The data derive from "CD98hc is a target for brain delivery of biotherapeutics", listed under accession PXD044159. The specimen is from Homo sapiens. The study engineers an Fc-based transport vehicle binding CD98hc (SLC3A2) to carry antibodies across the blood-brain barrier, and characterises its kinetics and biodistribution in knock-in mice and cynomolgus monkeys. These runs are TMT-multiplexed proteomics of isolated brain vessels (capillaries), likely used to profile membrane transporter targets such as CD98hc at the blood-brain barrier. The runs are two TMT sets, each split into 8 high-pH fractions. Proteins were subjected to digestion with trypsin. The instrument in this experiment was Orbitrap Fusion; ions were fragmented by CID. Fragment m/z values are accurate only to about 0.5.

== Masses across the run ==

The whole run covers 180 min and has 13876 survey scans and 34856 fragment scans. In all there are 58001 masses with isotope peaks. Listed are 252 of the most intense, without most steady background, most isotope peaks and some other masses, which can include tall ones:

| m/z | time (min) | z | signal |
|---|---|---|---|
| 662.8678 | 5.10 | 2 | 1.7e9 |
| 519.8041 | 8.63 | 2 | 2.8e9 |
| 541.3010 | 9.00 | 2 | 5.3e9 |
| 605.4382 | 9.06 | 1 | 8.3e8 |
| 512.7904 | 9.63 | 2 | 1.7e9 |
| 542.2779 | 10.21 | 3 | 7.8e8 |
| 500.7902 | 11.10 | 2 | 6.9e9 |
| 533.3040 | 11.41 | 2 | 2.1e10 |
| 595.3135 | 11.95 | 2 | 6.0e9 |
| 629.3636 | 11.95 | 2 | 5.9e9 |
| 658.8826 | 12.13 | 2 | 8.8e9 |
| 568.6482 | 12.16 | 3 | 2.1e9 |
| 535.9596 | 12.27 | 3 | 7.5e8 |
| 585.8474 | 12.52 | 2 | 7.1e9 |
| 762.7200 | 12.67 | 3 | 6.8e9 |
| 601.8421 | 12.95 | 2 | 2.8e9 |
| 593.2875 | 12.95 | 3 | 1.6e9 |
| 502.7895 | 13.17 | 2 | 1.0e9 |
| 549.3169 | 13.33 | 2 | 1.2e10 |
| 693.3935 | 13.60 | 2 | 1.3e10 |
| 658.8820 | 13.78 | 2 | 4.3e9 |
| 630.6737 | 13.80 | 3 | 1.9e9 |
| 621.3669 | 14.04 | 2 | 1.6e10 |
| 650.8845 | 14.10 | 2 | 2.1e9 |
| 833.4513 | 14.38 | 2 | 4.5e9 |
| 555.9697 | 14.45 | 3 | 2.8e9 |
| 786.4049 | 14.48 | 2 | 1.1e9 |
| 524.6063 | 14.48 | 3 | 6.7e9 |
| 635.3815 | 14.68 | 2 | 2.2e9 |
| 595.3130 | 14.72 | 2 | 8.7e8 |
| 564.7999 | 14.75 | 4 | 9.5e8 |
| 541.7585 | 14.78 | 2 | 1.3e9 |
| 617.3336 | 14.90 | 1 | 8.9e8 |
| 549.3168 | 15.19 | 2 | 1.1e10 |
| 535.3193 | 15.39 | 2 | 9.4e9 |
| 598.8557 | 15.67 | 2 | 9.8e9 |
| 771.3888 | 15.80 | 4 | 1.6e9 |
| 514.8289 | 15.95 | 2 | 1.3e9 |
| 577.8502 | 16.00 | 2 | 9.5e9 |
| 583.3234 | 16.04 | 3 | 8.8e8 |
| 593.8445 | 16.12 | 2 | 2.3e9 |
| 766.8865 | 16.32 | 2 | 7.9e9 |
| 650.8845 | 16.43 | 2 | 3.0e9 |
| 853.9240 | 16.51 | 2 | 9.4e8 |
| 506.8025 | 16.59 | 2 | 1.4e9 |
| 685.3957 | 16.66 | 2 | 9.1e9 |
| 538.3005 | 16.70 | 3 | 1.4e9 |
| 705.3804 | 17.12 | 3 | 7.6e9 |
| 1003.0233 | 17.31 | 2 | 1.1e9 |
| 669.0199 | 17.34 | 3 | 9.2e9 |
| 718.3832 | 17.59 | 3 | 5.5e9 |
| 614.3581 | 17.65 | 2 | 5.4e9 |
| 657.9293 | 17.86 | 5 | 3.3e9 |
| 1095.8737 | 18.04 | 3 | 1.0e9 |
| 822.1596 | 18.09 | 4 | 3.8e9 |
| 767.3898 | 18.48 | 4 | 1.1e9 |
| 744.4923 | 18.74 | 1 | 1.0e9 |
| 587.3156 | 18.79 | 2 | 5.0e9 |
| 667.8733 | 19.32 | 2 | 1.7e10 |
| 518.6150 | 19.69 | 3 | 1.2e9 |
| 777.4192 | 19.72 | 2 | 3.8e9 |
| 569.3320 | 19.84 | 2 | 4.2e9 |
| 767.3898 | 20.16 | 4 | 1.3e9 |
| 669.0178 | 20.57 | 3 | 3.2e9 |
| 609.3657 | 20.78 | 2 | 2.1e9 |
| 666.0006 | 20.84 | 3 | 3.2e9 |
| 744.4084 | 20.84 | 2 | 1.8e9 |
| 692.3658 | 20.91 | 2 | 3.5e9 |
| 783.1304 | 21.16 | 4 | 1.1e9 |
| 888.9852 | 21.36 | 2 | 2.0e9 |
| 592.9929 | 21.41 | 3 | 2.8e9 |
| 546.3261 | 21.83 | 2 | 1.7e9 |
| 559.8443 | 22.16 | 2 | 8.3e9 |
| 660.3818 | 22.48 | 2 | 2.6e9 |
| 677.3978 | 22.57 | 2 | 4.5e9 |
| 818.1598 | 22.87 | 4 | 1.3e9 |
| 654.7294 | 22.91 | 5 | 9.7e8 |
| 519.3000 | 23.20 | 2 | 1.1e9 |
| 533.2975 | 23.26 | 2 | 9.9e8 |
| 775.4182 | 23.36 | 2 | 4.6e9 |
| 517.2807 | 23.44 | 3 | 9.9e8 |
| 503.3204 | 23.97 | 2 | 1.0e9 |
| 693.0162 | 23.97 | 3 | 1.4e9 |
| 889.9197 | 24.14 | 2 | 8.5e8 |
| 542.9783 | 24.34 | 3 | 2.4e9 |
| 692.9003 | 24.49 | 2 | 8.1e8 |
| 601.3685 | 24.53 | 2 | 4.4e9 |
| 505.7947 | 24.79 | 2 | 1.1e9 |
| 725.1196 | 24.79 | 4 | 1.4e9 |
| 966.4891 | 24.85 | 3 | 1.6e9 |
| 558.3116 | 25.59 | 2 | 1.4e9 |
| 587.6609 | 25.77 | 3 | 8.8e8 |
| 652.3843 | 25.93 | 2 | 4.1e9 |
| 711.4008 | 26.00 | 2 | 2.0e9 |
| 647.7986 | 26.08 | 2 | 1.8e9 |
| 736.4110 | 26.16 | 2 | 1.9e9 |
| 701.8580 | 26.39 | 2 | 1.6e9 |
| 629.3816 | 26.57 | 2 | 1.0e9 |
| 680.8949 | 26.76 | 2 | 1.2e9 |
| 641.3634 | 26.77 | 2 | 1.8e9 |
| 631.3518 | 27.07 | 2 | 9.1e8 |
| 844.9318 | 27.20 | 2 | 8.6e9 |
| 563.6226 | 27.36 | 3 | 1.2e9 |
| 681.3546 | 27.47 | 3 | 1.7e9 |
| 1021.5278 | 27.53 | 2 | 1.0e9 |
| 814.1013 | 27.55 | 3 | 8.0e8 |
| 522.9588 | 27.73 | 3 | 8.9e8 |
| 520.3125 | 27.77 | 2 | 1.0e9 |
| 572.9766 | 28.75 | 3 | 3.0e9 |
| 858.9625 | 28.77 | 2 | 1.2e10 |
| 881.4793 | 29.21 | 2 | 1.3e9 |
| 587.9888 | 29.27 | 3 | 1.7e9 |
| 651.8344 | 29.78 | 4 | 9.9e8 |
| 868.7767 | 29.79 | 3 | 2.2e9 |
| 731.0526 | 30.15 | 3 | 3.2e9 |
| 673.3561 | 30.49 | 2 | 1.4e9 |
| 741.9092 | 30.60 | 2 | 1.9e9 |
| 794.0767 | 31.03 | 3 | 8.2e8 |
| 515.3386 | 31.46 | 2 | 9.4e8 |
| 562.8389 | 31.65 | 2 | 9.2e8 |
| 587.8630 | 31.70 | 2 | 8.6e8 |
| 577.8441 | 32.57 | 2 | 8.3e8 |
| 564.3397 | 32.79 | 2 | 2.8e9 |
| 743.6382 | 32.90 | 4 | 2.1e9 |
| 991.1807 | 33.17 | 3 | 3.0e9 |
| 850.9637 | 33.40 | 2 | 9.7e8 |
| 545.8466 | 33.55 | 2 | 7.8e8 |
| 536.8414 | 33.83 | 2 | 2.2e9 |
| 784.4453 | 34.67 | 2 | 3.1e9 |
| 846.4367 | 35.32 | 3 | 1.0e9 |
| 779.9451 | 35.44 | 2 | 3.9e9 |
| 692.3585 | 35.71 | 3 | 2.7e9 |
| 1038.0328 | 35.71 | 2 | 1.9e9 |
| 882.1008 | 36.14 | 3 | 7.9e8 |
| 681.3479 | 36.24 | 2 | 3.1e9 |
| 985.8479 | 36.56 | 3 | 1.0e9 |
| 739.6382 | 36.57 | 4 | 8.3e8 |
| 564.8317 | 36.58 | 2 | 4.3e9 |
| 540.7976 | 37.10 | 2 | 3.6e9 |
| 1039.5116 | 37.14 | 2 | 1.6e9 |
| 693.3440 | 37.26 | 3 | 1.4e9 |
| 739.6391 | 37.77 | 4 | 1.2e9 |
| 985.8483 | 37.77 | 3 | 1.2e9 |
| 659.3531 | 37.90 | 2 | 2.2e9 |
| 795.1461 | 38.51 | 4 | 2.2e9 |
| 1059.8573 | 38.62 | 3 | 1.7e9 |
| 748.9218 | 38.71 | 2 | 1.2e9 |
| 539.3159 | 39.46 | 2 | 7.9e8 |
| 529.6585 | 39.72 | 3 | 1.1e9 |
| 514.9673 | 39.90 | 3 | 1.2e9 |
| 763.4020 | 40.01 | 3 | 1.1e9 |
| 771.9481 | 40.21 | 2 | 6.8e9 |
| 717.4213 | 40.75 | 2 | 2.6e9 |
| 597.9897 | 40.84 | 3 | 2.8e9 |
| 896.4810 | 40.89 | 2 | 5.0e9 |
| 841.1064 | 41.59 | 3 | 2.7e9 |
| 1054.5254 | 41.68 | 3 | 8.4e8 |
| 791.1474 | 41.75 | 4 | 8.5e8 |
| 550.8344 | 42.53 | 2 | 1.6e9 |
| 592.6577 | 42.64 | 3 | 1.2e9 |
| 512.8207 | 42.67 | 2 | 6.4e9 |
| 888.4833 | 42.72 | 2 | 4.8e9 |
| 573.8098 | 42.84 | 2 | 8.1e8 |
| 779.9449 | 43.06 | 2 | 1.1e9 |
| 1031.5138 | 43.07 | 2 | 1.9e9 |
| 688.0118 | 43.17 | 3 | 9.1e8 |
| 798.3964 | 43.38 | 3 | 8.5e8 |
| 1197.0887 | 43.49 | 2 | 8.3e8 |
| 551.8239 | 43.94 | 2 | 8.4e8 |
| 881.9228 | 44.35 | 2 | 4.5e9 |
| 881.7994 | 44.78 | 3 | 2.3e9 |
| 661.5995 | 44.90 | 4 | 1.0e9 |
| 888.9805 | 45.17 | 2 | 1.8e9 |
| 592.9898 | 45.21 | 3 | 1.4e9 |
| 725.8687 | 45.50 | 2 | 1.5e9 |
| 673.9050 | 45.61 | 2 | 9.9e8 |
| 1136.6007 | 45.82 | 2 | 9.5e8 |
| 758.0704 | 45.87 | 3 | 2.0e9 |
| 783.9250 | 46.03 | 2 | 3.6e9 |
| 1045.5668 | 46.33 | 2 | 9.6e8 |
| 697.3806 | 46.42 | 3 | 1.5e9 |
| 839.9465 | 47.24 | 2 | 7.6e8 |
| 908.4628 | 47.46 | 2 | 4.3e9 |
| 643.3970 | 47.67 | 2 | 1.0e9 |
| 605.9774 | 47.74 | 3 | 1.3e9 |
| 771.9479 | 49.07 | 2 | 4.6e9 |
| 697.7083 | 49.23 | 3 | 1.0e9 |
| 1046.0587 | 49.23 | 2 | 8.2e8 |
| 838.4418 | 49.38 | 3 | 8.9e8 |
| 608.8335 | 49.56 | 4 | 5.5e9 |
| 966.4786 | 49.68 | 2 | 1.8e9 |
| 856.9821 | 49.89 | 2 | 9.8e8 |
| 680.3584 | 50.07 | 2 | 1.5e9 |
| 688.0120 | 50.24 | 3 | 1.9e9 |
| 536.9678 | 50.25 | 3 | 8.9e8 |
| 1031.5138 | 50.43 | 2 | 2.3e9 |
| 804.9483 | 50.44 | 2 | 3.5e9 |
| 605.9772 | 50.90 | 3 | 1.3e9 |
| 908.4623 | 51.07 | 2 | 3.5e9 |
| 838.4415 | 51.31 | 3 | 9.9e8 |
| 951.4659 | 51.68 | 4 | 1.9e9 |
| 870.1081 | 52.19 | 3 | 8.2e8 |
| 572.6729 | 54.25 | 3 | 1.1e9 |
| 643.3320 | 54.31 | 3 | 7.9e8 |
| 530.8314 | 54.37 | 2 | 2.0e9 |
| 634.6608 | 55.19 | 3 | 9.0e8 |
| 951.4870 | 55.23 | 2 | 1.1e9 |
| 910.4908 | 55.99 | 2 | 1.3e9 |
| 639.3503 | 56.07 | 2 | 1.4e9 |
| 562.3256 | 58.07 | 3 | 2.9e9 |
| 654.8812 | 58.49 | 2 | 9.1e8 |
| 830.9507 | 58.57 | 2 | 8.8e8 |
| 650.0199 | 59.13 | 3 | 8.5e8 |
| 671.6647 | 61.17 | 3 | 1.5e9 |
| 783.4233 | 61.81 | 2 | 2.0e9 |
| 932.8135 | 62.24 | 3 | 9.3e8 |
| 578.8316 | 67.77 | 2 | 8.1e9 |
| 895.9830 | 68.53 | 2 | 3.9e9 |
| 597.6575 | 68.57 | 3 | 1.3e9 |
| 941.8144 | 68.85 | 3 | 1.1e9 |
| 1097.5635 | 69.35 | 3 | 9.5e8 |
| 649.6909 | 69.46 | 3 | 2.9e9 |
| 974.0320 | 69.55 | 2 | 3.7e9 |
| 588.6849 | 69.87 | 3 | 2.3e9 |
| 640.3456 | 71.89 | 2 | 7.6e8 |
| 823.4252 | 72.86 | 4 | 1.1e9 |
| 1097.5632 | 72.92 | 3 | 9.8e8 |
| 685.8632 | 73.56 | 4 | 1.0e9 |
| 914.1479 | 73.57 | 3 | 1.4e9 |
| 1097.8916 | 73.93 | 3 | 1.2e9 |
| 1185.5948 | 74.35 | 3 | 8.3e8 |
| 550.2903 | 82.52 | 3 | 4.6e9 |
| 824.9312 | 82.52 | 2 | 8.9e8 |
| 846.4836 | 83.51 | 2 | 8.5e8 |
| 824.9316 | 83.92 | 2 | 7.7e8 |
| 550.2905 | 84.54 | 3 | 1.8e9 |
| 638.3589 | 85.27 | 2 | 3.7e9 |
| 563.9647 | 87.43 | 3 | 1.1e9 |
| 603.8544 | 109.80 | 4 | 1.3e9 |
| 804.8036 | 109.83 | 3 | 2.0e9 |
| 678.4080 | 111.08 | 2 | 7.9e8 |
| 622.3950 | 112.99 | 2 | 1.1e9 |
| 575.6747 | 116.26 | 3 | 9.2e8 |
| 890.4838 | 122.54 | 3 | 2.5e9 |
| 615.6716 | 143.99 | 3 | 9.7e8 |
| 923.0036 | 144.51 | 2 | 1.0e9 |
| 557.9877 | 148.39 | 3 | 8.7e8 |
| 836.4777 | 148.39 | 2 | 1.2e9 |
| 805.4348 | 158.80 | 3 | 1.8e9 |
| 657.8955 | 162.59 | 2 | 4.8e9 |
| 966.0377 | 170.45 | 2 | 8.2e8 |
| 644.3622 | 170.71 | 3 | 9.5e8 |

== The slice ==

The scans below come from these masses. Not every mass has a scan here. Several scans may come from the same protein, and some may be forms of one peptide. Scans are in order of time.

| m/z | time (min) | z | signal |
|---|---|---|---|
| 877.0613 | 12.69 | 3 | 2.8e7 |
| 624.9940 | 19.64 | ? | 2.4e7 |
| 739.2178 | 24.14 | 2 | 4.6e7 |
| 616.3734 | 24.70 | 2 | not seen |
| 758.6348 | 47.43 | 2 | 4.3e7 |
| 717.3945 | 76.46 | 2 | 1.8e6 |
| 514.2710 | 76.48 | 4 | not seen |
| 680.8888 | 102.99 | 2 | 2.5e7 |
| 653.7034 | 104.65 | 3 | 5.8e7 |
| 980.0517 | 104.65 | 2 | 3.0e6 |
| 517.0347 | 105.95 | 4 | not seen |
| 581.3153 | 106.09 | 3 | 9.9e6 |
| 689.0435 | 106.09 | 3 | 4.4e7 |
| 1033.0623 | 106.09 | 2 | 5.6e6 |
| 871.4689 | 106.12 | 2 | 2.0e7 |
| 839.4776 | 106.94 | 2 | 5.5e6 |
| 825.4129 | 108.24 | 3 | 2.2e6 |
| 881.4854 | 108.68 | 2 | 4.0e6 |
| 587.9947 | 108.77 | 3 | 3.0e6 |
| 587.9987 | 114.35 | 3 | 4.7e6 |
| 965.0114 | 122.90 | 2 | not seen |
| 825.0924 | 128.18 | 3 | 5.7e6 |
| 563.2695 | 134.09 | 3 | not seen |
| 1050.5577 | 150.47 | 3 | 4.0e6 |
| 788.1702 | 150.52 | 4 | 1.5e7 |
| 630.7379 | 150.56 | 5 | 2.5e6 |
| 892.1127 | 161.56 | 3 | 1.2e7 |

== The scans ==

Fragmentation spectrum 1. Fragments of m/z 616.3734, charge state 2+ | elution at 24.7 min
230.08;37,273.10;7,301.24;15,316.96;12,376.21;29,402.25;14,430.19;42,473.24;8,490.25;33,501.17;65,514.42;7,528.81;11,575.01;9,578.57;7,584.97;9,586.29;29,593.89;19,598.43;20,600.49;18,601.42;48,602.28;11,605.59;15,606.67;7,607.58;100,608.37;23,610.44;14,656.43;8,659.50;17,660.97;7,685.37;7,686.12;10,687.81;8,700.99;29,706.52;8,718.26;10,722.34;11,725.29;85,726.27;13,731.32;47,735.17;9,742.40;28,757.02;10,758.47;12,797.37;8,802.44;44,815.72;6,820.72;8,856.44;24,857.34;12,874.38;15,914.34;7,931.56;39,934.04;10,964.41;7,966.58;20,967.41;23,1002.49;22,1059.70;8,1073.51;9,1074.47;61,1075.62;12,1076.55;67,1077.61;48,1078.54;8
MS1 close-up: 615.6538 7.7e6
Peak labels: 273.10 -> a1, 301.24 -> b1, 376.21 -> y1, 402.25 -> a2, 430.19 -> b2, 473.24 -> a3 or y2-NH3, 490.25 -> y2, 501.17 -> b3, 586.29 -> a4, 607.58 -> p-H2O 2+, 731.32 -> y4, 742.40 -> b5, 802.44 -> y5, 856.44 -> b6, 857.34 -> b6 isotope, 914.34 -> y6-NH3, 931.56 -> y6
Best match: (+229.16)-AEAIQNK(+229.16) (confidence 90%)
Protein: Spectrin beta chain, erythrocytic (SPTB, P11277)

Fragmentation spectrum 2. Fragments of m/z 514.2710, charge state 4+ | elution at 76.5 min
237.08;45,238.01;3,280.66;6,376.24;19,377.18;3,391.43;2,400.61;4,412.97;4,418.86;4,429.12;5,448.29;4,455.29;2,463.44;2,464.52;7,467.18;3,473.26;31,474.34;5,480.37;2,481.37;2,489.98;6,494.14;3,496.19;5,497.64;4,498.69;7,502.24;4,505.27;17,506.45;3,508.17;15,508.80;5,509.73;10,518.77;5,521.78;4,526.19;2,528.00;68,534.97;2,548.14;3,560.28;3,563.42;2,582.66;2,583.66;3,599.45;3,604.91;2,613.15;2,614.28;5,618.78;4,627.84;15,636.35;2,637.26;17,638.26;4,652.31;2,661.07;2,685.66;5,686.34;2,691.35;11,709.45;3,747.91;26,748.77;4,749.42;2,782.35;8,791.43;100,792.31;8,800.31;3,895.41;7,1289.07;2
Peak labels: 237.08 -> y2 2+, 280.66 -> y3 2+, 376.24 -> y1, 377.18 -> y1 isotope, 455.29 -> y2-H2O, 473.26 -> y2, 509.73 -> p-H2O 4+, 528.00 -> y11 3+, 534.97 -> y7 2+, 560.28 -> y3, 599.45 -> y8 2+, 627.84 -> y9 2+, 637.26 -> b3, 638.26 -> b3 isotope, 691.35 -> b9 2+, 709.45 -> y10 2+, 747.91 -> b10 2+, 800.31 -> b4
Best match: (+229.16)-MLYYGEEHELSPK(+229.16) (confidence 99%)
Protein: Laminin subunit alpha-4 (LAMA4, Q16363)

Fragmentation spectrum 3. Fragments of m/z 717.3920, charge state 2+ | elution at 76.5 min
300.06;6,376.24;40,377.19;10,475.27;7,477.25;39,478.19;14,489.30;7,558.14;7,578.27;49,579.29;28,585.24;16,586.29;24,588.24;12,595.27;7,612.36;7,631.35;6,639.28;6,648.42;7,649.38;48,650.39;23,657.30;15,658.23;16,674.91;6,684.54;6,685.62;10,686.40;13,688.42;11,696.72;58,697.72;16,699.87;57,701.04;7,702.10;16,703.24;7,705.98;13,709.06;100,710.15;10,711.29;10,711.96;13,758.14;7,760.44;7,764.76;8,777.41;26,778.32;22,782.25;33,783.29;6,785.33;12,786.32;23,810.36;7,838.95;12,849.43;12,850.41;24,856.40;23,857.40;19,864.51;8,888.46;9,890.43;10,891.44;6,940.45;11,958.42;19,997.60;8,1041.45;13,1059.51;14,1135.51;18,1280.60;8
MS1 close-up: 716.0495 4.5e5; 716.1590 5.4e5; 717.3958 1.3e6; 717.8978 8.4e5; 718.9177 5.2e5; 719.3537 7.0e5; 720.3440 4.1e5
Peak labels: 300.06 -> b2, 376.24 -> y1, 377.19 -> y1 isotope, 477.25 -> y2, 478.19 -> y2 isotope, 578.27 -> y3, 631.35 -> y4-H2O, 639.28 -> b5-H2O, 649.38 -> y4, 650.39 -> y4 isotope, 657.30 -> b5, 760.44 -> y5-NH3, 777.41 -> y5, 785.33 -> b6, 856.40 -> b7, 890.43 -> y6, 891.44 -> y6 isotope, 940.45 -> b8-NH3, 1041.45 -> b9-NH3
Best match: LWDELQATTK(+229.16) (confidence 99%)
Protein: Spectrin beta chain, erythrocytic (SPTB, P11277)

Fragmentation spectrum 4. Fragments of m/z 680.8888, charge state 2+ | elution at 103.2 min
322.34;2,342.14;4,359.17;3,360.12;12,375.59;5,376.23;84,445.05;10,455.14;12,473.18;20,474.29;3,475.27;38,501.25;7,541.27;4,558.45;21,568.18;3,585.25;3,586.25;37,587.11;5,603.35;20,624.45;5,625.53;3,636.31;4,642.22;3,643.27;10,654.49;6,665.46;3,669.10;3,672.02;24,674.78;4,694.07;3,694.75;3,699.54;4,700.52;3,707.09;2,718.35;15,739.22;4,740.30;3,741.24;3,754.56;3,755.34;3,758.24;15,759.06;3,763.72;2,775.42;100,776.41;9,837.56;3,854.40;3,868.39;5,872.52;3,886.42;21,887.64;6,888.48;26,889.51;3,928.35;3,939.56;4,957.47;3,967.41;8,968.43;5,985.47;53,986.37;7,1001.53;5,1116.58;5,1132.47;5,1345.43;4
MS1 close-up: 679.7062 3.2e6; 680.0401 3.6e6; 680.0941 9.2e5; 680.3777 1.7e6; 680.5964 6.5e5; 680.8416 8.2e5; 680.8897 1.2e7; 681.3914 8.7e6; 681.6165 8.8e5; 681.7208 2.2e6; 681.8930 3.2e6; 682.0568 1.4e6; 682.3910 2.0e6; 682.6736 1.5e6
Peak labels: 342.14 -> b3-H2O, 359.17 -> y1-NH3, 360.12 -> b3, 376.23 -> y1, 445.05 -> y6 2+ or a4, 455.14 -> b4-H2O, 473.18 -> b4, 474.29 -> b4 isotope, 475.27 -> y2, 501.25 -> y7 2+, 568.18 -> b5-H2O, 585.25 -> y3-H2O, 586.25 -> b5, 587.11 -> b5 isotope, 603.35 -> y3, 624.45 -> y9 2+, 643.27 -> b6, 672.02 -> p-H2O 2+, 718.35 -> y4, 758.24 -> b7, 759.06 -> b7 isotope, 775.42 -> y5, 776.41 -> y5 isotope, 868.39 -> b8-H2O, 886.42 -> b8, 888.48 -> y6, 889.51 -> y6 isotope, 957.47 -> a9, 967.41 -> b9-H2O, 985.47 -> b9, 986.37 -> b9 isotope, 1001.53 -> y7, 1116.58 -> y8
Best match: IMDLLGDQVK(+229.16) (confidence 99%)
Protein: Amine oxidase [flavin-containing] A (MAOA, P21397)

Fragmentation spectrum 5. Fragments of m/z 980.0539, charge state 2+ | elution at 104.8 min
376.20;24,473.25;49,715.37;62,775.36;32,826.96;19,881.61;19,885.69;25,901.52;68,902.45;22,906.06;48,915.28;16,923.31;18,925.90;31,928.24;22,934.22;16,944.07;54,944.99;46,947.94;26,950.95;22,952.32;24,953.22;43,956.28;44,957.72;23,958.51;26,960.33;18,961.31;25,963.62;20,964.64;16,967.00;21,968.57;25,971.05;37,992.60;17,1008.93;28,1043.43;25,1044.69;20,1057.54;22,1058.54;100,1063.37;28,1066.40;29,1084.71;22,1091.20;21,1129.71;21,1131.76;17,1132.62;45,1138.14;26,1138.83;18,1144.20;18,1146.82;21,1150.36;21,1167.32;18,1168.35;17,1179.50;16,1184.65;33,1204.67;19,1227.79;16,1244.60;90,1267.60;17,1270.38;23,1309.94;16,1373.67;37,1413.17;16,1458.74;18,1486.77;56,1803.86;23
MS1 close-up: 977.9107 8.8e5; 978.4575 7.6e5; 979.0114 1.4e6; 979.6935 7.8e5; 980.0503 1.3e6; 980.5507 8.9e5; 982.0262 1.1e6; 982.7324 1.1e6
Peak labels: 376.20 -> y1, 473.25 -> y2, 715.37 -> y4, 775.36 -> b4, 901.52 -> y6, 902.45 -> y6 isotope, 971.05 -> p-H2O 2+, 1058.54 -> b7, 1129.71 -> b8, 1184.65 -> y9, 1244.60 -> b9, 1373.67 -> b10, 1458.74 -> a11, 1486.77 -> b11
Best match: (+229.16)-FRLEAPDADELPK(+229.16) (confidence 99%)
Protein: Aconitate hydratase, mitochondrial (ACO2, Q99798)

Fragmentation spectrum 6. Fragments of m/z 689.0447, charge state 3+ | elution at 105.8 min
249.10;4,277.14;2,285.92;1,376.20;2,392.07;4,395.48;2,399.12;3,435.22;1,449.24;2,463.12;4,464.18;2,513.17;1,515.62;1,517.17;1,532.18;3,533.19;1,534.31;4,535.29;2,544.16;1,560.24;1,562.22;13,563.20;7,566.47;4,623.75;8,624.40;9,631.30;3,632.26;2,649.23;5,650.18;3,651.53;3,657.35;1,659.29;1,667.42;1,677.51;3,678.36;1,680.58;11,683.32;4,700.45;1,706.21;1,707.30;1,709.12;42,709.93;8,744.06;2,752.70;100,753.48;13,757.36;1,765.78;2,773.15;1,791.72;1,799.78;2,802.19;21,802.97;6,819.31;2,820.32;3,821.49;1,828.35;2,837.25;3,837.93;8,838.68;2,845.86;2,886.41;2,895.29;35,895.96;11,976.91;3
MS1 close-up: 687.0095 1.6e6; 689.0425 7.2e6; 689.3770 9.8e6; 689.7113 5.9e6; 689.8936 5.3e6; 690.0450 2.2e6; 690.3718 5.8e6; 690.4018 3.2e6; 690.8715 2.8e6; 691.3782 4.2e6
Peak labels: 249.10 -> a2, 277.14 -> b2, 376.20 -> y1, 392.07 -> b3, 463.12 -> b4, 562.22 -> b5, 623.75 -> y8 2+, 631.30 -> b6-H2O, 649.23 -> b6, 680.58 -> y9 2+, 709.12 -> y10 2+, 752.70 -> y11 2+, 802.19 -> y12 2+, 819.31 -> b8, 895.29 -> y14 2+
Best match: IYDAVSGIDTQIIYHK(+229.16) (confidence 99%)
Protein: Laminin subunit alpha-4 (LAMA4, Q16363)

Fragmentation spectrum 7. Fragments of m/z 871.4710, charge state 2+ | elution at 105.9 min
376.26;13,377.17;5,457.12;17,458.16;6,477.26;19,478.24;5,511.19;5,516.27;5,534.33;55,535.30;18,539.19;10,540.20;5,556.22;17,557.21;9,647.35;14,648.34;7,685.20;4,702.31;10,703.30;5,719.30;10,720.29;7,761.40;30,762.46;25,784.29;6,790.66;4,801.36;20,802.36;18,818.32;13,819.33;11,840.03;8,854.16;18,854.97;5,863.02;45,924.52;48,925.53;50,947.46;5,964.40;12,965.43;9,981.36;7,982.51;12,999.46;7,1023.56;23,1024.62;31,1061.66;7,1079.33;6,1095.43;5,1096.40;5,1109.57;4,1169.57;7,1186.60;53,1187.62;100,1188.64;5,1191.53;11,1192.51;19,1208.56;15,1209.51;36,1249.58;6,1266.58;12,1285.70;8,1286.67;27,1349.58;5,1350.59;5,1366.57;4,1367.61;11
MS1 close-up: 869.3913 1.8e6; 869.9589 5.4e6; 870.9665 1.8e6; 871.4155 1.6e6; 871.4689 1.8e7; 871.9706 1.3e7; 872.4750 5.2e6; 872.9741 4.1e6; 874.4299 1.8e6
Peak labels: 376.26 -> y1, 377.17 -> y1 isotope, 457.12 -> b4, 458.16 -> b4 isotope, 477.26 -> y2, 478.24 -> y2 isotope, 516.27 -> y3-H2O, 534.33 -> y3, 535.30 -> y3 isotope, 539.19 -> b5-NH3, 556.22 -> b5, 647.35 -> y4, 648.34 -> y4 isotope, 702.31 -> b6-NH3, 703.30 -> b6-NH3 isotope, 719.30 -> b6, 761.40 -> y5, 801.36 -> b7-NH3, 818.32 -> b7, 924.52 -> y6, 964.40 -> b8-NH3, 965.43 -> b8-NH3 isotope, 981.36 -> b8, 1023.56 -> y7, 1095.43 -> b9, 1169.57 -> y8-NH3, 1186.60 -> y8, 1191.53 -> b10-NH3, 1208.56 -> b10, 1285.70 -> y9, 1349.58 -> b12-NH3, 1350.59 -> b12-NH3 isotope, 1366.57 -> b12
Best match: NDNLVYVYNLGTK(+229.16) (confidence 99%)
Protein: Laminin subunit alpha-4 (LAMA4, Q16363)

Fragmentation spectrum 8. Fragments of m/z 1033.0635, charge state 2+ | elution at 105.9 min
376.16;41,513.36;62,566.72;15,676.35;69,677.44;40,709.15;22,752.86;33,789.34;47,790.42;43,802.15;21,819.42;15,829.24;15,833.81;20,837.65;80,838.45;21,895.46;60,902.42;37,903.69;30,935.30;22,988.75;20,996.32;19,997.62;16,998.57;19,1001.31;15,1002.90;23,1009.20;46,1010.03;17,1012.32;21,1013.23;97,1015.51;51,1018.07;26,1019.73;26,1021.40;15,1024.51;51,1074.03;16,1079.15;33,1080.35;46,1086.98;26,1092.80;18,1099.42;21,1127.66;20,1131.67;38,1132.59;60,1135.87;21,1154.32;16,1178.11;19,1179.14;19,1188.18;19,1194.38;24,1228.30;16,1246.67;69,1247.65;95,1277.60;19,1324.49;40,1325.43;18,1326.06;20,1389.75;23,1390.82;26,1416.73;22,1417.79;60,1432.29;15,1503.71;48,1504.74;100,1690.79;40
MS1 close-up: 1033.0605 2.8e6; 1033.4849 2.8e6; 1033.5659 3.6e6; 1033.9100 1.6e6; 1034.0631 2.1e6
The same neutral mass as scan 6, in a different charge state and at about the same time. The peaks in common include that scan's b8, y1, y10 2+, y11 2+, y12 2+ and y14 2+.
Peak labels: 376.16 -> y1, 513.36 -> y2, 676.35 -> y3, 709.15 -> y10 2+, 752.86 -> y11 2+, 789.34 -> y4, 802.15 -> y12 2+, 819.42 -> b8, 837.65 -> y13 2+, 895.46 -> y14 2+, 902.42 -> y5, 1131.67 -> y7, 1246.67 -> y8, 1389.75 -> b13, 1416.73 -> y10, 1503.71 -> y11
Best match: IYDAVSGIDTQIIYHK(+229.16) (confidence 99%)
Protein: Laminin subunit alpha-4 (LAMA4, Q16363)

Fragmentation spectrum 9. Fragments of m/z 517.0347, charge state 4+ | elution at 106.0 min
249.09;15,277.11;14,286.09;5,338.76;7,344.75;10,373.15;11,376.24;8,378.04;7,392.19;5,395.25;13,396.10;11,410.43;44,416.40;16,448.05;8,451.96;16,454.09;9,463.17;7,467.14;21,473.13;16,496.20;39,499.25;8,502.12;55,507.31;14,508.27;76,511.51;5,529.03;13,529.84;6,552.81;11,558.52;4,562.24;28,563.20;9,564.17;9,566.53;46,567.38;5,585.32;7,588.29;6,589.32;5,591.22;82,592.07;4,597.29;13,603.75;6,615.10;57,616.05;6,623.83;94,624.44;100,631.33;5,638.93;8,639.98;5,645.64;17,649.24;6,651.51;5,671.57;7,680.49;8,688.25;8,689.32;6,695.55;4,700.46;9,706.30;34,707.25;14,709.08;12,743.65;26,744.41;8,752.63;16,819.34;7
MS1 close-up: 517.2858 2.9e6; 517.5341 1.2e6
Same neutral mass as scan 6, at another charge and at about the same time. Shared peaks include that scan's b5, b6, b8, y1, y8 2+, y9 2+, y10 2+ and y11 2+.
Peak labels: 249.09 -> a2, 277.11 -> b2, 376.24 -> y1, 392.19 -> b3, 395.25 -> y4 2+, 410.43 -> b8 2+, 416.40 -> y8 3+, 451.96 -> y5 2+, 454.09 -> y9 3+, 463.17 -> b4, 473.13 -> y10 3+, 502.12 -> y11 3+, 562.24 -> b5, 563.20 -> b5 isotope, 566.53 -> y7 2+, 597.29 -> y14 3+, 623.83 -> y8 2+, 631.33 -> b6-H2O, 638.93 -> b12 2+, 649.24 -> b6, 680.49 -> y9 2+, 688.25 -> b7-H2O, 695.55 -> b13 2+, 706.30 -> b7, 707.25 -> b7 isotope, 709.08 -> y10 2+, 752.63 -> y11 2+, 819.34 -> b8
Best match: IYDAVSGIDTQIIYHK(+229.16) (confidence 99%)
Protein: Laminin subunit alpha-4 (LAMA4, Q16363)

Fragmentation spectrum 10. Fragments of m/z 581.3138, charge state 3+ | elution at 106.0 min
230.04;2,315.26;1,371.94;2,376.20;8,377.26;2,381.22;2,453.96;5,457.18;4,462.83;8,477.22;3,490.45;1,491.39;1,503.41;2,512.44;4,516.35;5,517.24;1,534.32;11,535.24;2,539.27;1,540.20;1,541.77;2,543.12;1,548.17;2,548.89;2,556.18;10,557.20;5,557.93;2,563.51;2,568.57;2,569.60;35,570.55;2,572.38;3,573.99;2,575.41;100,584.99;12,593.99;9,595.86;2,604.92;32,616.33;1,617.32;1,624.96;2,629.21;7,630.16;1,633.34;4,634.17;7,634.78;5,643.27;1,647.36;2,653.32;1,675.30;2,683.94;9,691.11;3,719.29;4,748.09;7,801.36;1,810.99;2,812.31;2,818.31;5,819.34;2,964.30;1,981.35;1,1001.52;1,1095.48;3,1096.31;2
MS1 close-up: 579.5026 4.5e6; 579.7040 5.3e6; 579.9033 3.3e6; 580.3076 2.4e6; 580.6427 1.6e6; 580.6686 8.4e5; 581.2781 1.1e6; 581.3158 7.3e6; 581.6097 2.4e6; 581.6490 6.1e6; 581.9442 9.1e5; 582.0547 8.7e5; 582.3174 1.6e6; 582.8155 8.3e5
The same neutral mass as scan 7, at another charge and at about the same time. Shared peaks include that scan's b4, b5, b6, b7, b9, y1, y2 and y3.
Peak labels: 376.20 -> y1, 377.26 -> y1 isotope, 457.18 -> b4, 462.83 -> y6 2+, 477.22 -> y2, 503.41 -> y7-H2O 2+, 512.44 -> y7 2+, 516.35 -> y3-H2O, 517.24 -> y3-H2O isotope, 534.32 -> y3, 535.24 -> y3 isotope, 548.17 -> b9 2+, 556.18 -> b5, 557.20 -> b5 isotope, 575.41 -> p-H2O 3+, 584.99 -> y8-H2O 2+, 593.99 -> y8 2+, 604.92 -> b10 2+, 633.34 -> b11 2+, 683.94 -> b12 2+, 719.29 -> b6, 818.31 -> b7, 819.34 -> b7 isotope, 1095.48 -> b9, 1096.31 -> b9 isotope
Best match: NDNLVYVYNLGTK(+229.16) (confidence 99%)
Protein: Laminin subunit alpha-4 (LAMA4, Q16363)

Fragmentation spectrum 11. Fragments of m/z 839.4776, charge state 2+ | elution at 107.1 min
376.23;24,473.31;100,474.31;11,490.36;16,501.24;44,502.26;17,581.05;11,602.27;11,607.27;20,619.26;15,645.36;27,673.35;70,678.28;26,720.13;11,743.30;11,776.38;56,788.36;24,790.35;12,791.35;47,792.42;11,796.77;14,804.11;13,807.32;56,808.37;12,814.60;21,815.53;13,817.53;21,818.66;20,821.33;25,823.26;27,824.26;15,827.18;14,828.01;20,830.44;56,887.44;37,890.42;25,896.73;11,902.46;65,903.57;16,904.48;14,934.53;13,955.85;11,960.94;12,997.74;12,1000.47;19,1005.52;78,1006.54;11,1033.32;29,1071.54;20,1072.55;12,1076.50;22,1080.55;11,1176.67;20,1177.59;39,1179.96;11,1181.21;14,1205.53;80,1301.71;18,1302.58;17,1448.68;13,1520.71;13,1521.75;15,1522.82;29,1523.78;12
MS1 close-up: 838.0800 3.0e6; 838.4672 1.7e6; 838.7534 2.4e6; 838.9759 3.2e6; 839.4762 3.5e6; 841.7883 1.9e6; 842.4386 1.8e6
Peak labels: 376.23 -> y1, 473.31 -> y2, 474.31 -> y2 isotope, 501.24 -> y7 2+, 602.27 -> y3, 607.27 -> b3, 673.35 -> y4, 678.28 -> b4, 788.36 -> y5, 791.35 -> b5, 792.42 -> b5 isotope, 830.44 -> p-H2O 2+, 887.44 -> y6, 890.42 -> b6, 1000.47 -> y7, 1005.52 -> b7, 1006.54 -> b7 isotope, 1071.54 -> y8, 1072.55 -> y8 isotope, 1076.50 -> b8, 1205.53 -> b9, 1301.71 -> y10
Best match: (+229.16)-FTEAIVDAEPK(+229.16) (confidence 99%)
Protein: Target of Nesh-SH3 (ABI3BP, Q7Z7G0)

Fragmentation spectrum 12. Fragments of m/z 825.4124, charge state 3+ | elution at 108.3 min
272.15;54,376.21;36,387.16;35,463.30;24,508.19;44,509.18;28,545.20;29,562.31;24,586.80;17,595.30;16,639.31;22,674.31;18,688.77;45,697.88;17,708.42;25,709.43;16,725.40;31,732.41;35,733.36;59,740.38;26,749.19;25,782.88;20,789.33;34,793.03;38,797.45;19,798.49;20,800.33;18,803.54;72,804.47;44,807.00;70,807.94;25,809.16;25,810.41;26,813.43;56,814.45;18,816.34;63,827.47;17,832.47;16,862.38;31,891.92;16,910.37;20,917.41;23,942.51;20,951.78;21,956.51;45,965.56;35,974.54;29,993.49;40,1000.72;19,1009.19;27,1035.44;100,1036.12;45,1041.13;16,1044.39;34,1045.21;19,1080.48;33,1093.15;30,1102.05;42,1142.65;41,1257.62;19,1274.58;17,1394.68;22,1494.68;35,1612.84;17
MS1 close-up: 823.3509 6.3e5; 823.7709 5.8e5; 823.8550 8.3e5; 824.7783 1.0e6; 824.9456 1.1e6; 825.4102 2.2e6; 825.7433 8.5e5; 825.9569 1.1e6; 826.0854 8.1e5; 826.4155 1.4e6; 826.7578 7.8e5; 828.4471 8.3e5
Peak labels: 272.15 -> y2, 387.16 -> y3, 545.20 -> y5, 639.31 -> b11-H2O 2+, 674.31 -> y6, 688.77 -> b12-H2O 2+ or y13-H2O 2+, 697.88 -> y13 2+ or b12 2+, 733.36 -> b13 2+, 740.38 -> b5, 797.45 -> b6, 807.00 -> b14 2+, 862.38 -> y8, 891.92 -> b16-H2O 2+, 956.51 -> b17-H2O 2+, 965.56 -> b17 2+, 993.49 -> b8, 1009.19 -> b18 2+, 1035.44 -> b19-H2O 2+, 1044.39 -> b19 2+, 1080.48 -> y10, 1093.15 -> b20-H2O 2+, 1102.05 -> b20 2+, 1394.68 -> y13 or b12, 1612.84 -> b14
Best match: (+229.16)-NPLGEGPVSNTVAFSTESADPR (confidence 90%)
Protein: Target of Nesh-SH3 (ABI3BP, Q7Z7G0)

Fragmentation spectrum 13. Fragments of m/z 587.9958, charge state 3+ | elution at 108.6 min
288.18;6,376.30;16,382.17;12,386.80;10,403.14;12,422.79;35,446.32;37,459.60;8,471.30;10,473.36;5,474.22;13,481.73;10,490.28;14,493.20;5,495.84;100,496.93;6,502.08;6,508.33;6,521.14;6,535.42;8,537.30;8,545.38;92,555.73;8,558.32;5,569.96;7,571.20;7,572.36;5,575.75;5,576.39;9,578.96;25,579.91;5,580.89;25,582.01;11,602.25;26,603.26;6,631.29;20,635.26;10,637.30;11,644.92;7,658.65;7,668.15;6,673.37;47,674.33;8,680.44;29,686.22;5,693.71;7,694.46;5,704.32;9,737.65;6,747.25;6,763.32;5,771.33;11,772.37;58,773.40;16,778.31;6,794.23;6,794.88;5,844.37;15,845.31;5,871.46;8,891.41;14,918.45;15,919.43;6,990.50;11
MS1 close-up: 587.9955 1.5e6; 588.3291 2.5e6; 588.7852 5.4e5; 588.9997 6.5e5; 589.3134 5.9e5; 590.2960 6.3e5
Peak labels: 288.18 -> y2, 386.80 -> y7 2+, 403.14 -> y3, 446.32 -> b5 2+, 474.22 -> y4, 495.84 -> b6 2+, 545.38 -> b7 2+, 580.89 -> b8 2+, 602.25 -> y5, 603.26 -> y5 isotope, 635.26 -> b3, 644.92 -> b9 2+, 673.37 -> y6, 674.33 -> y6 isotope, 680.44 -> b10 2+, 763.32 -> b4, 772.37 -> y7, 773.40 -> y7 isotope, 871.46 -> y8, 891.41 -> b5, 990.50 -> b6
Best match: (+229.16)-ELYQQVVAQADLR (confidence 99%)
Protein: Spectrin beta chain, erythrocytic (SPTB, P11277)

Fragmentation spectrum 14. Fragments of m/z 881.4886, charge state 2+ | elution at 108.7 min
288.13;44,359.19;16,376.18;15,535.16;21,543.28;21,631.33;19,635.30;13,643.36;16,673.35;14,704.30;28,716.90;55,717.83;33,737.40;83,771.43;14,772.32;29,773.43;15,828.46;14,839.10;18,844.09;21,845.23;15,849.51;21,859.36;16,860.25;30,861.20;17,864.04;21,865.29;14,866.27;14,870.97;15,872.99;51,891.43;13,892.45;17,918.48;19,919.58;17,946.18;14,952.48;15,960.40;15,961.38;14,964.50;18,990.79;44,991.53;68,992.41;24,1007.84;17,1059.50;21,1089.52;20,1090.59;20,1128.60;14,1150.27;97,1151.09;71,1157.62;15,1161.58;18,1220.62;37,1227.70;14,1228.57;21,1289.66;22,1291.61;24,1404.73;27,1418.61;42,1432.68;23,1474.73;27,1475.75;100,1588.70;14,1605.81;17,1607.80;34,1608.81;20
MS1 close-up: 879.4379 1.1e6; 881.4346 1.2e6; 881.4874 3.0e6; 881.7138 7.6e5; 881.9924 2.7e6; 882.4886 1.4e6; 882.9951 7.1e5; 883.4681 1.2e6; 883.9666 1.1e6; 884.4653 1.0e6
Same neutral mass as scan 13, in a different charge state and at about the same time. Shared peaks include that scan's b3, b5, y2, y6 and y7.
Peak labels: 288.13 -> y2, 359.19 -> b1, 635.30 -> b3, 673.35 -> y6, 772.32 -> y7, 773.43 -> y7 isotope, 891.43 -> b5, 1089.52 -> b7, 1474.73 -> b11
Best match: (+229.16)-ELYQQVVAQADLR (confidence 90%)
Protein: Spectrin beta chain, erythrocytic (SPTB, P11277)

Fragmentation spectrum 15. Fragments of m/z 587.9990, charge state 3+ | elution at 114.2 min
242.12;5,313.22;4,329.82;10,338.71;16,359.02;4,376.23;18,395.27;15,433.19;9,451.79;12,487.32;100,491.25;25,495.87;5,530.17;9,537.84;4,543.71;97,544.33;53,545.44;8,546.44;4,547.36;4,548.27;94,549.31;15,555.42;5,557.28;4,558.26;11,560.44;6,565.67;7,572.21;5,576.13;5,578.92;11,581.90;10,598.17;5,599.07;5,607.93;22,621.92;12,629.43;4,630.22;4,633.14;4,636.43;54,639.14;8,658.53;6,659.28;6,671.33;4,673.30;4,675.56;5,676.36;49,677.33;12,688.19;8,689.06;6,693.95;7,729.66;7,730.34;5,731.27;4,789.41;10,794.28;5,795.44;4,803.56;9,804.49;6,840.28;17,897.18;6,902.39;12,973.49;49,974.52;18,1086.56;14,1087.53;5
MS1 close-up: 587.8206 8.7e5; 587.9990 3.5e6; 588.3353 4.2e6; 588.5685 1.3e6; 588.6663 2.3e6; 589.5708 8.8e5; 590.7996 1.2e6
Peak labels: 338.71 -> y4 2+, 376.23 -> y1, 395.27 -> y5 2+ or b5 2+, 451.79 -> b6 2+, 487.32 -> y7 2+ or b7 2+, 491.25 -> y2, 530.17 -> y3-H2O, 543.71 -> b8 2+, 548.27 -> y3, 549.31 -> y3 isotope, 607.93 -> b9 2+, 636.43 -> b10 2+, 676.36 -> y4, 677.33 -> y4 isotope, 693.95 -> b11 2+, 789.41 -> y5, 902.39 -> b6, 973.49 -> b7 or y7, 1086.56 -> b8, 1087.53 -> b8 isotope
Best match: (+229.16)-LMEADIAIQGDK(+229.16) (confidence 99%)
Protein: Spectrin beta chain, erythrocytic (SPTB, P11277)

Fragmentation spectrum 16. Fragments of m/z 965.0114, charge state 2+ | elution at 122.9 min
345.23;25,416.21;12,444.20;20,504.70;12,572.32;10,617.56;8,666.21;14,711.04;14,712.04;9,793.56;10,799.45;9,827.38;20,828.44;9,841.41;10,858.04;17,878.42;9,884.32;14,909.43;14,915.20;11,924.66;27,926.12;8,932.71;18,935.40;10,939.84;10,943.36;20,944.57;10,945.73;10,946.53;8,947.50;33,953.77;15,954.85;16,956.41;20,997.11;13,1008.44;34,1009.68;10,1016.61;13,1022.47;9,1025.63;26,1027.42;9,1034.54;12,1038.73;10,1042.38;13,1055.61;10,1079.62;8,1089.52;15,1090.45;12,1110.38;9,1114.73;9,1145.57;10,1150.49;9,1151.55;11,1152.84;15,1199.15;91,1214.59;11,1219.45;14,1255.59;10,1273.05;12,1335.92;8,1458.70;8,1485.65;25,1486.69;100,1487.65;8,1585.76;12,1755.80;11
Peak labels: 345.23 -> b1, 416.21 -> a2, 444.20 -> b2, 935.40 -> b7-H2O, 1089.52 -> y8, 1090.45 -> y8 isotope, 1485.65 -> y12
Best match: (+229.16)-DVPAVEITHTFWER (confidence 90%)
Protein: Amine oxidase [flavin-containing] A (MAOA, P21397)

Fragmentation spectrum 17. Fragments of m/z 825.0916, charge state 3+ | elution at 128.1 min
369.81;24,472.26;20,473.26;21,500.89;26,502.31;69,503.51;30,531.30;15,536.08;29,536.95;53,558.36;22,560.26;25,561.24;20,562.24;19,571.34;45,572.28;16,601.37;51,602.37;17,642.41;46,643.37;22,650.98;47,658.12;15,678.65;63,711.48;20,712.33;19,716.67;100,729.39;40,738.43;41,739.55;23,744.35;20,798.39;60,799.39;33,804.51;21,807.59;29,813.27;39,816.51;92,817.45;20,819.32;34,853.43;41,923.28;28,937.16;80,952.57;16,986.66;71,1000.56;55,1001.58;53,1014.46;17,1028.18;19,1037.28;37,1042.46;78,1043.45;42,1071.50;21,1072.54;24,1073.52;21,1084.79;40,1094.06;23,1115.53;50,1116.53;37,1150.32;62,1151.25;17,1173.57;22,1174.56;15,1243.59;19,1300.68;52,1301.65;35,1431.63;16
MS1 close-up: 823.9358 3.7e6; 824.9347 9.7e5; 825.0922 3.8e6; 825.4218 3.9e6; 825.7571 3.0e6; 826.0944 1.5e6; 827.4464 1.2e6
Peak labels: 369.81 -> y6 2+, 472.26 -> b2, 500.89 -> y8 2+, 502.31 -> y4, 558.36 -> y9 2+, 571.34 -> b3, 572.28 -> b3 isotope, 601.37 -> y5, 602.37 -> y5 isotope, 642.41 -> b4, 643.37 -> b4 isotope, 650.98 -> y11 2+, 711.48 -> b5-H2O, 716.67 -> y12 2+, 729.39 -> b5, 738.43 -> y6, 739.55 -> y6 isotope, 798.39 -> b6-H2O, 799.39 -> b6-H2O isotope, 816.51 -> b6, 817.45 -> b6 isotope, 819.32 -> p-H2O 3+, 853.43 -> y7, 937.16 -> b15 2+, 986.66 -> b16 2+, 1000.56 -> y8, 1028.18 -> b17-H2O 2+, 1037.28 -> b17 2+, 1042.46 -> b8, 1043.45 -> b8 isotope, 1115.53 -> y9, 1116.53 -> y9 isotope, 1150.32 -> b19 2+, 1173.57 -> b9, 1174.56 -> b9 isotope, 1243.59 -> y10, 1300.68 -> y11, 1301.65 -> y11 isotope, 1431.63 -> y12
Best match: (+229.16)-ELVASSPEMGQDFDHVTLLR (confidence 99%)
Protein: Spectrin beta chain, erythrocytic (SPTB, P11277)

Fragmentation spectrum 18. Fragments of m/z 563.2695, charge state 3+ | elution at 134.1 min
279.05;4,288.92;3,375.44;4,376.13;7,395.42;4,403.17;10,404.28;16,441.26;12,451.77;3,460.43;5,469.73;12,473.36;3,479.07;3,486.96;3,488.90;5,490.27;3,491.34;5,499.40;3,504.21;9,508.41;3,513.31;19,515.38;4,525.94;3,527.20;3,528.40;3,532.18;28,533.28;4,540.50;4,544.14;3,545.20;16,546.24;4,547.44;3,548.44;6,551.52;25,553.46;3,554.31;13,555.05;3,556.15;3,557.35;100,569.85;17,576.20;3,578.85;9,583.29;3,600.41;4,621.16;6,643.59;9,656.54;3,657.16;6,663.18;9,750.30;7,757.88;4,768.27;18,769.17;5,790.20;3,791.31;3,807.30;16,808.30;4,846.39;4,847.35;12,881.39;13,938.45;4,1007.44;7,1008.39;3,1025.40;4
Peak labels: 403.17 -> y3, 404.28 -> y7 2+, 441.26 -> b5 2+, 469.73 -> b6 2+, 504.21 -> b7-H2O 2+, 513.31 -> b7 2+, 532.18 -> y4, 533.28 -> y4 isotope, 557.35 -> p-H2O 3+, 569.85 -> b8-H2O 2+, 578.85 -> b8 2+, 621.16 -> b3, 643.59 -> b9 2+, 663.18 -> y5, 768.27 -> b4, 769.17 -> b4 isotope, 807.30 -> y7, 808.30 -> y7 isotope, 881.39 -> b5, 938.45 -> b6, 1007.44 -> b7-H2O, 1008.39 -> b7-H2O isotope, 1025.40 -> b7
Best match: (+229.16)-FEDFLGSMENNR (confidence 99%)
Protein: Spectrin beta chain, erythrocytic (SPTB, P11277)

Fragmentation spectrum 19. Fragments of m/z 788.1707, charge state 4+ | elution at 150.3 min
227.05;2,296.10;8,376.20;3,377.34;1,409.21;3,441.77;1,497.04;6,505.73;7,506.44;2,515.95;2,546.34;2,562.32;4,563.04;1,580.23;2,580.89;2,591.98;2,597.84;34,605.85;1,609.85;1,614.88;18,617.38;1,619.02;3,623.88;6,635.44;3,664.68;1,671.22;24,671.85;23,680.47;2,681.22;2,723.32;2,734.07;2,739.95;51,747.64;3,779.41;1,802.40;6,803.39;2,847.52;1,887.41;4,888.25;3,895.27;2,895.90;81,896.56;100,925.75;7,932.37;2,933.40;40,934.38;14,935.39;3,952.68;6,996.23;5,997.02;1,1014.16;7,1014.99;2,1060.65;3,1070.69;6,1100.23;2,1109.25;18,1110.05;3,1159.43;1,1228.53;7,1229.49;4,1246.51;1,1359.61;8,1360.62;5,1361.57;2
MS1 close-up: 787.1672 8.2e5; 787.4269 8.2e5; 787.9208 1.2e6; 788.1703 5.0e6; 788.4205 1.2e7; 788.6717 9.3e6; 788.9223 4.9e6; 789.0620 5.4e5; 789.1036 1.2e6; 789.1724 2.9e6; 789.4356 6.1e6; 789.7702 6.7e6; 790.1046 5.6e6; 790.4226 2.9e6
Peak labels: 376.20 -> y1, 505.73 -> y7 2+, 562.32 -> y8 2+, 597.84 -> y14 3+, 614.88 -> b10-H2O 2+, 619.02 -> y9 2+, 635.44 -> y15 3+, 739.95 -> y18 3+, 747.64 -> y11 2+, 802.40 -> b6, 803.39 -> b6 isotope, 895.90 -> y14 2+, 933.40 -> b7, 934.38 -> b7 isotope, 952.68 -> y15 2+, 996.23 -> y16 2+, 1014.16 -> b17 2+, 1060.65 -> y17 2+, 1070.69 -> b18 2+, 1109.25 -> y18 2+, 1228.53 -> b10-H2O, 1229.49 -> b10-H2O isotope, 1359.61 -> b11, 1360.62 -> b11 isotope
Best match: (+229.16)-AVASEDMPESLPEAEQLLQQHAGIK(+229.16) (confidence 99%)
Protein: Spectrin beta chain, erythrocytic (SPTB, P11277)

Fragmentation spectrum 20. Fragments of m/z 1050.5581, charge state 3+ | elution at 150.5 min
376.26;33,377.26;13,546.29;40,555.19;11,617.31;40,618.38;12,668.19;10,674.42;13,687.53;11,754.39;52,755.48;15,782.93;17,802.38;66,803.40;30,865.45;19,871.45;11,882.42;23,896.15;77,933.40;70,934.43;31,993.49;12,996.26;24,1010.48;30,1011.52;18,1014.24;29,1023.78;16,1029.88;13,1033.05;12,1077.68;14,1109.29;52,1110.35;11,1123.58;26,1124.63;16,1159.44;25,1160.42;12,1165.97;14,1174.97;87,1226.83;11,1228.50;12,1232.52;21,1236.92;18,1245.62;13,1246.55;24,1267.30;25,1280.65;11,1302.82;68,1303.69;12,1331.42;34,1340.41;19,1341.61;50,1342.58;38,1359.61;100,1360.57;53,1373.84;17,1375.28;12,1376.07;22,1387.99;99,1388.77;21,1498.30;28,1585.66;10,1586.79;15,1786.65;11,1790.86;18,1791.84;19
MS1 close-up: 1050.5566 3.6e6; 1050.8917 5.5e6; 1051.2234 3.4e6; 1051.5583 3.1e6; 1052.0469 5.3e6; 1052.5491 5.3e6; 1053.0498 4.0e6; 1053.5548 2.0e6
The same neutral mass as scan 19, at another charge and at about the same time. The peaks in common include that scan's b6, b7, b11, b17 2+, y1, y14 2+, y16 2+ and y18 2+.
Peak labels: 376.26 -> y1, 546.29 -> y3, 617.31 -> y4, 618.38 -> y4 isotope, 754.39 -> y5, 755.48 -> y5 isotope, 782.93 -> y12 2+, 802.38 -> b6, 803.40 -> b6 isotope, 865.45 -> y6-NH3, 882.42 -> y6, 896.15 -> y14 2+, 933.40 -> b7, 934.43 -> b7 isotope, 993.49 -> y7-NH3, 996.26 -> y16 2+, 1010.48 -> y7, 1011.52 -> y7 isotope, 1014.24 -> b17 2+, 1109.29 -> y18 2+, 1123.58 -> y8, 1124.63 -> y8 isotope, 1159.44 -> b9, 1160.42 -> b9 isotope, 1174.97 -> y19 2+, 1228.50 -> b10-H2O, 1232.52 -> y20 2+, 1246.55 -> b10, 1267.30 -> b21 2+, 1302.82 -> b22 2+, 1331.42 -> b23 2+, 1340.41 -> y22 2+, 1341.61 -> b11-H2O, 1342.58 -> b11-H2O isotope, 1359.61 -> b11, 1360.57 -> b11 isotope, 1376.07 -> y23 2+, 1387.99 -> b24 2+, 1585.66 -> b13, 1790.86 -> y14, 1791.84 -> y14 isotope
Best match: (+229.16)-AVASEDMPESLPEAEQLLQQHAGIK(+229.16) (confidence 99%)
Protein: Spectrin beta chain, erythrocytic (SPTB, P11277)

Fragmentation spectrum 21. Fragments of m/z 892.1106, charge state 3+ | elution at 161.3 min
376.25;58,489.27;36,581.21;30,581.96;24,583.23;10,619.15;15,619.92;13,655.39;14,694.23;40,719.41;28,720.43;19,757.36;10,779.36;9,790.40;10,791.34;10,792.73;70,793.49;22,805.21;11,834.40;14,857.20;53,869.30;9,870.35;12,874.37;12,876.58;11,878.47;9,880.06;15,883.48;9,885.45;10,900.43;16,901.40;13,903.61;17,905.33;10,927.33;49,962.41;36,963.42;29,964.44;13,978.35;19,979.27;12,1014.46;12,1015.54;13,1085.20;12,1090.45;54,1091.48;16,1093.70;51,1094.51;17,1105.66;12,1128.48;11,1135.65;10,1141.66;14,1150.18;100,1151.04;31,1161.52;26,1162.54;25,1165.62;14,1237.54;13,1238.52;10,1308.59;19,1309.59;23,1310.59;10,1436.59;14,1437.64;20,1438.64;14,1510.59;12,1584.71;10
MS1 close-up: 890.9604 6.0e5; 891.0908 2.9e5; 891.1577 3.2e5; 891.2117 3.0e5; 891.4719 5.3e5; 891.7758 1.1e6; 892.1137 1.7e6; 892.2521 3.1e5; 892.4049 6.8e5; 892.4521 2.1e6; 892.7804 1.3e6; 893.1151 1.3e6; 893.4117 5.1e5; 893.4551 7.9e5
Peak labels: 376.25 -> y1, 489.27 -> y2, 619.15 -> y9 2+, 655.39 -> b9 2+, 719.41 -> y4, 757.36 -> y11 2+, 790.40 -> y5, 792.73 -> b11 2+, 857.20 -> b12 2+, 876.58 -> b13-H2O 2+, 883.48 -> b6-NH3, 885.45 -> b13 2+, 900.43 -> b6, 905.33 -> y6, 962.41 -> y7, 978.35 -> b15 2+, 1015.54 -> b7, 1090.45 -> y8, 1091.48 -> y8 isotope, 1093.70 -> b17 2+, 1150.18 -> b18 2+, 1237.54 -> y9, 1238.52 -> y9 isotope, 1309.59 -> b9, 1310.59 -> b9 isotope, 1437.64 -> b10, 1438.64 -> b10 isotope, 1584.71 -> b11
Best match: (+229.16)-NLQDAEN(+0.98)FFQFQGDADDLK(+229.16) (confidence 35%) or (+229.16)-N(+0.98)LQDAENFFQFQGDADDLK(+229.16) (confidence 30%) or (+229.16)-NLQ(+0.98)DAENFFQFQGDADDLK(+229.16) (confidence 15%) or (+229.16)-NLQDAENFFQ(+0.98)FQGDADDLK(+229.16) (confidence 15%)
Protein: Spectrin beta chain, erythrocytic (SPTB, P11277)

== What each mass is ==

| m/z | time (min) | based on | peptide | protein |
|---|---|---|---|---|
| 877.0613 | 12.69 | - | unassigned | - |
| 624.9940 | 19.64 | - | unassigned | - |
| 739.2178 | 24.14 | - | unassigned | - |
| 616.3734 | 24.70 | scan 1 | (+229.16)-AEAIQNK(+229.16) | SPTB |
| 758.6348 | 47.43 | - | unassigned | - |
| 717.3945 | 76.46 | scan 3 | LWDELQATTK(+229.16) | SPTB |
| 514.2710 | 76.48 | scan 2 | (+229.16)-MLYYGEEHELSPK(+229.16) | LAMA4 |
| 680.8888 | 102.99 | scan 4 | IMDLLGDQVK(+229.16) | MAOA |
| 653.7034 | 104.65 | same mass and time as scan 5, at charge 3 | (+229.16)-FRLEAPDADELPK(+229.16) | ACO2 |
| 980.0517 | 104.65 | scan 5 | (+229.16)-FRLEAPDADELPK(+229.16) | ACO2 |
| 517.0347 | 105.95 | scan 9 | IYDAVSGIDTQIIYHK(+229.16) | LAMA4 |
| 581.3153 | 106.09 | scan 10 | NDNLVYVYNLGTK(+229.16) | LAMA4 |
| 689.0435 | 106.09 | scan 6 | IYDAVSGIDTQIIYHK(+229.16) | LAMA4 |
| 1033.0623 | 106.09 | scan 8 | IYDAVSGIDTQIIYHK(+229.16) | LAMA4 |
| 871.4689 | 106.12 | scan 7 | NDNLVYVYNLGTK(+229.16) | LAMA4 |
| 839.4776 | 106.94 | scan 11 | (+229.16)-FTEAIVDAEPK(+229.16) | ABI3BP |
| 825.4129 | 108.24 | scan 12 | (+229.16)-NPLGEGPVSNTVAFSTESADPR | ABI3BP |
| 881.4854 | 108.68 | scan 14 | (+229.16)-ELYQQVVAQADLR | SPTB |
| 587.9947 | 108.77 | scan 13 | (+229.16)-ELYQQVVAQADLR | SPTB |
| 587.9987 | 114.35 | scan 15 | (+229.16)-LMEADIAIQGDK(+229.16) | SPTB |
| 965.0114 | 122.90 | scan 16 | (+229.16)-DVPAVEITHTFWER | MAOA |
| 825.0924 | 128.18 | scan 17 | (+229.16)-ELVASSPEMGQDFDHVTLLR | SPTB |
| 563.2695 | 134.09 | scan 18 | (+229.16)-FEDFLGSMENNR | SPTB |
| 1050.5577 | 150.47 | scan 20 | (+229.16)-AVASEDMPESLPEAEQLLQQHAGIK(+229.16) | SPTB |
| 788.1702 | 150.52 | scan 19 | (+229.16)-AVASEDMPESLPEAEQLLQQHAGIK(+229.16) | SPTB |
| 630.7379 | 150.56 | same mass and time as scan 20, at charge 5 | (+229.16)-AVASEDMPESLPEAEQLLQQHAGIK(+229.16) | SPTB |
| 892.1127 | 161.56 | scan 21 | (+229.16)-NLQDAEN(+0.98)FFQFQGDADDLK(+229.16) (site uncertain) | SPTB |

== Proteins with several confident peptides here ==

- Scans 1, 3, 13, 14, 15, 17, 18, 19, 20 and 21: 8 peptides of Spectrin beta chain, erythrocytic (SPTB, P11277). These scans cover residues 572-583, 738-756, 828-840, 1083-1107, 1210-1221, 1360-1369, 1710-1729 and 1871-1877 of its 2137 residues.
- Scans 2, 6, 7, 8, 9 and 10: 3 peptides of Laminin subunit alpha-4 (LAMA4, Q16363). These scans cover residues 402-414, 651-666 and 901-913 of its 1823 residues.
- Scans 4 and 16: 2 peptides of Amine oxidase [flavin-containing] A (MAOA, P21397). These scans cover residues 230-239 and 480-493 of its 527 residues.
- Scans 11 and 12: 2 peptides of Target of Nesh-SH3 (ABI3BP, Q7Z7G0). These scans cover residues 81-91 and 908-929 of its 1068 residues.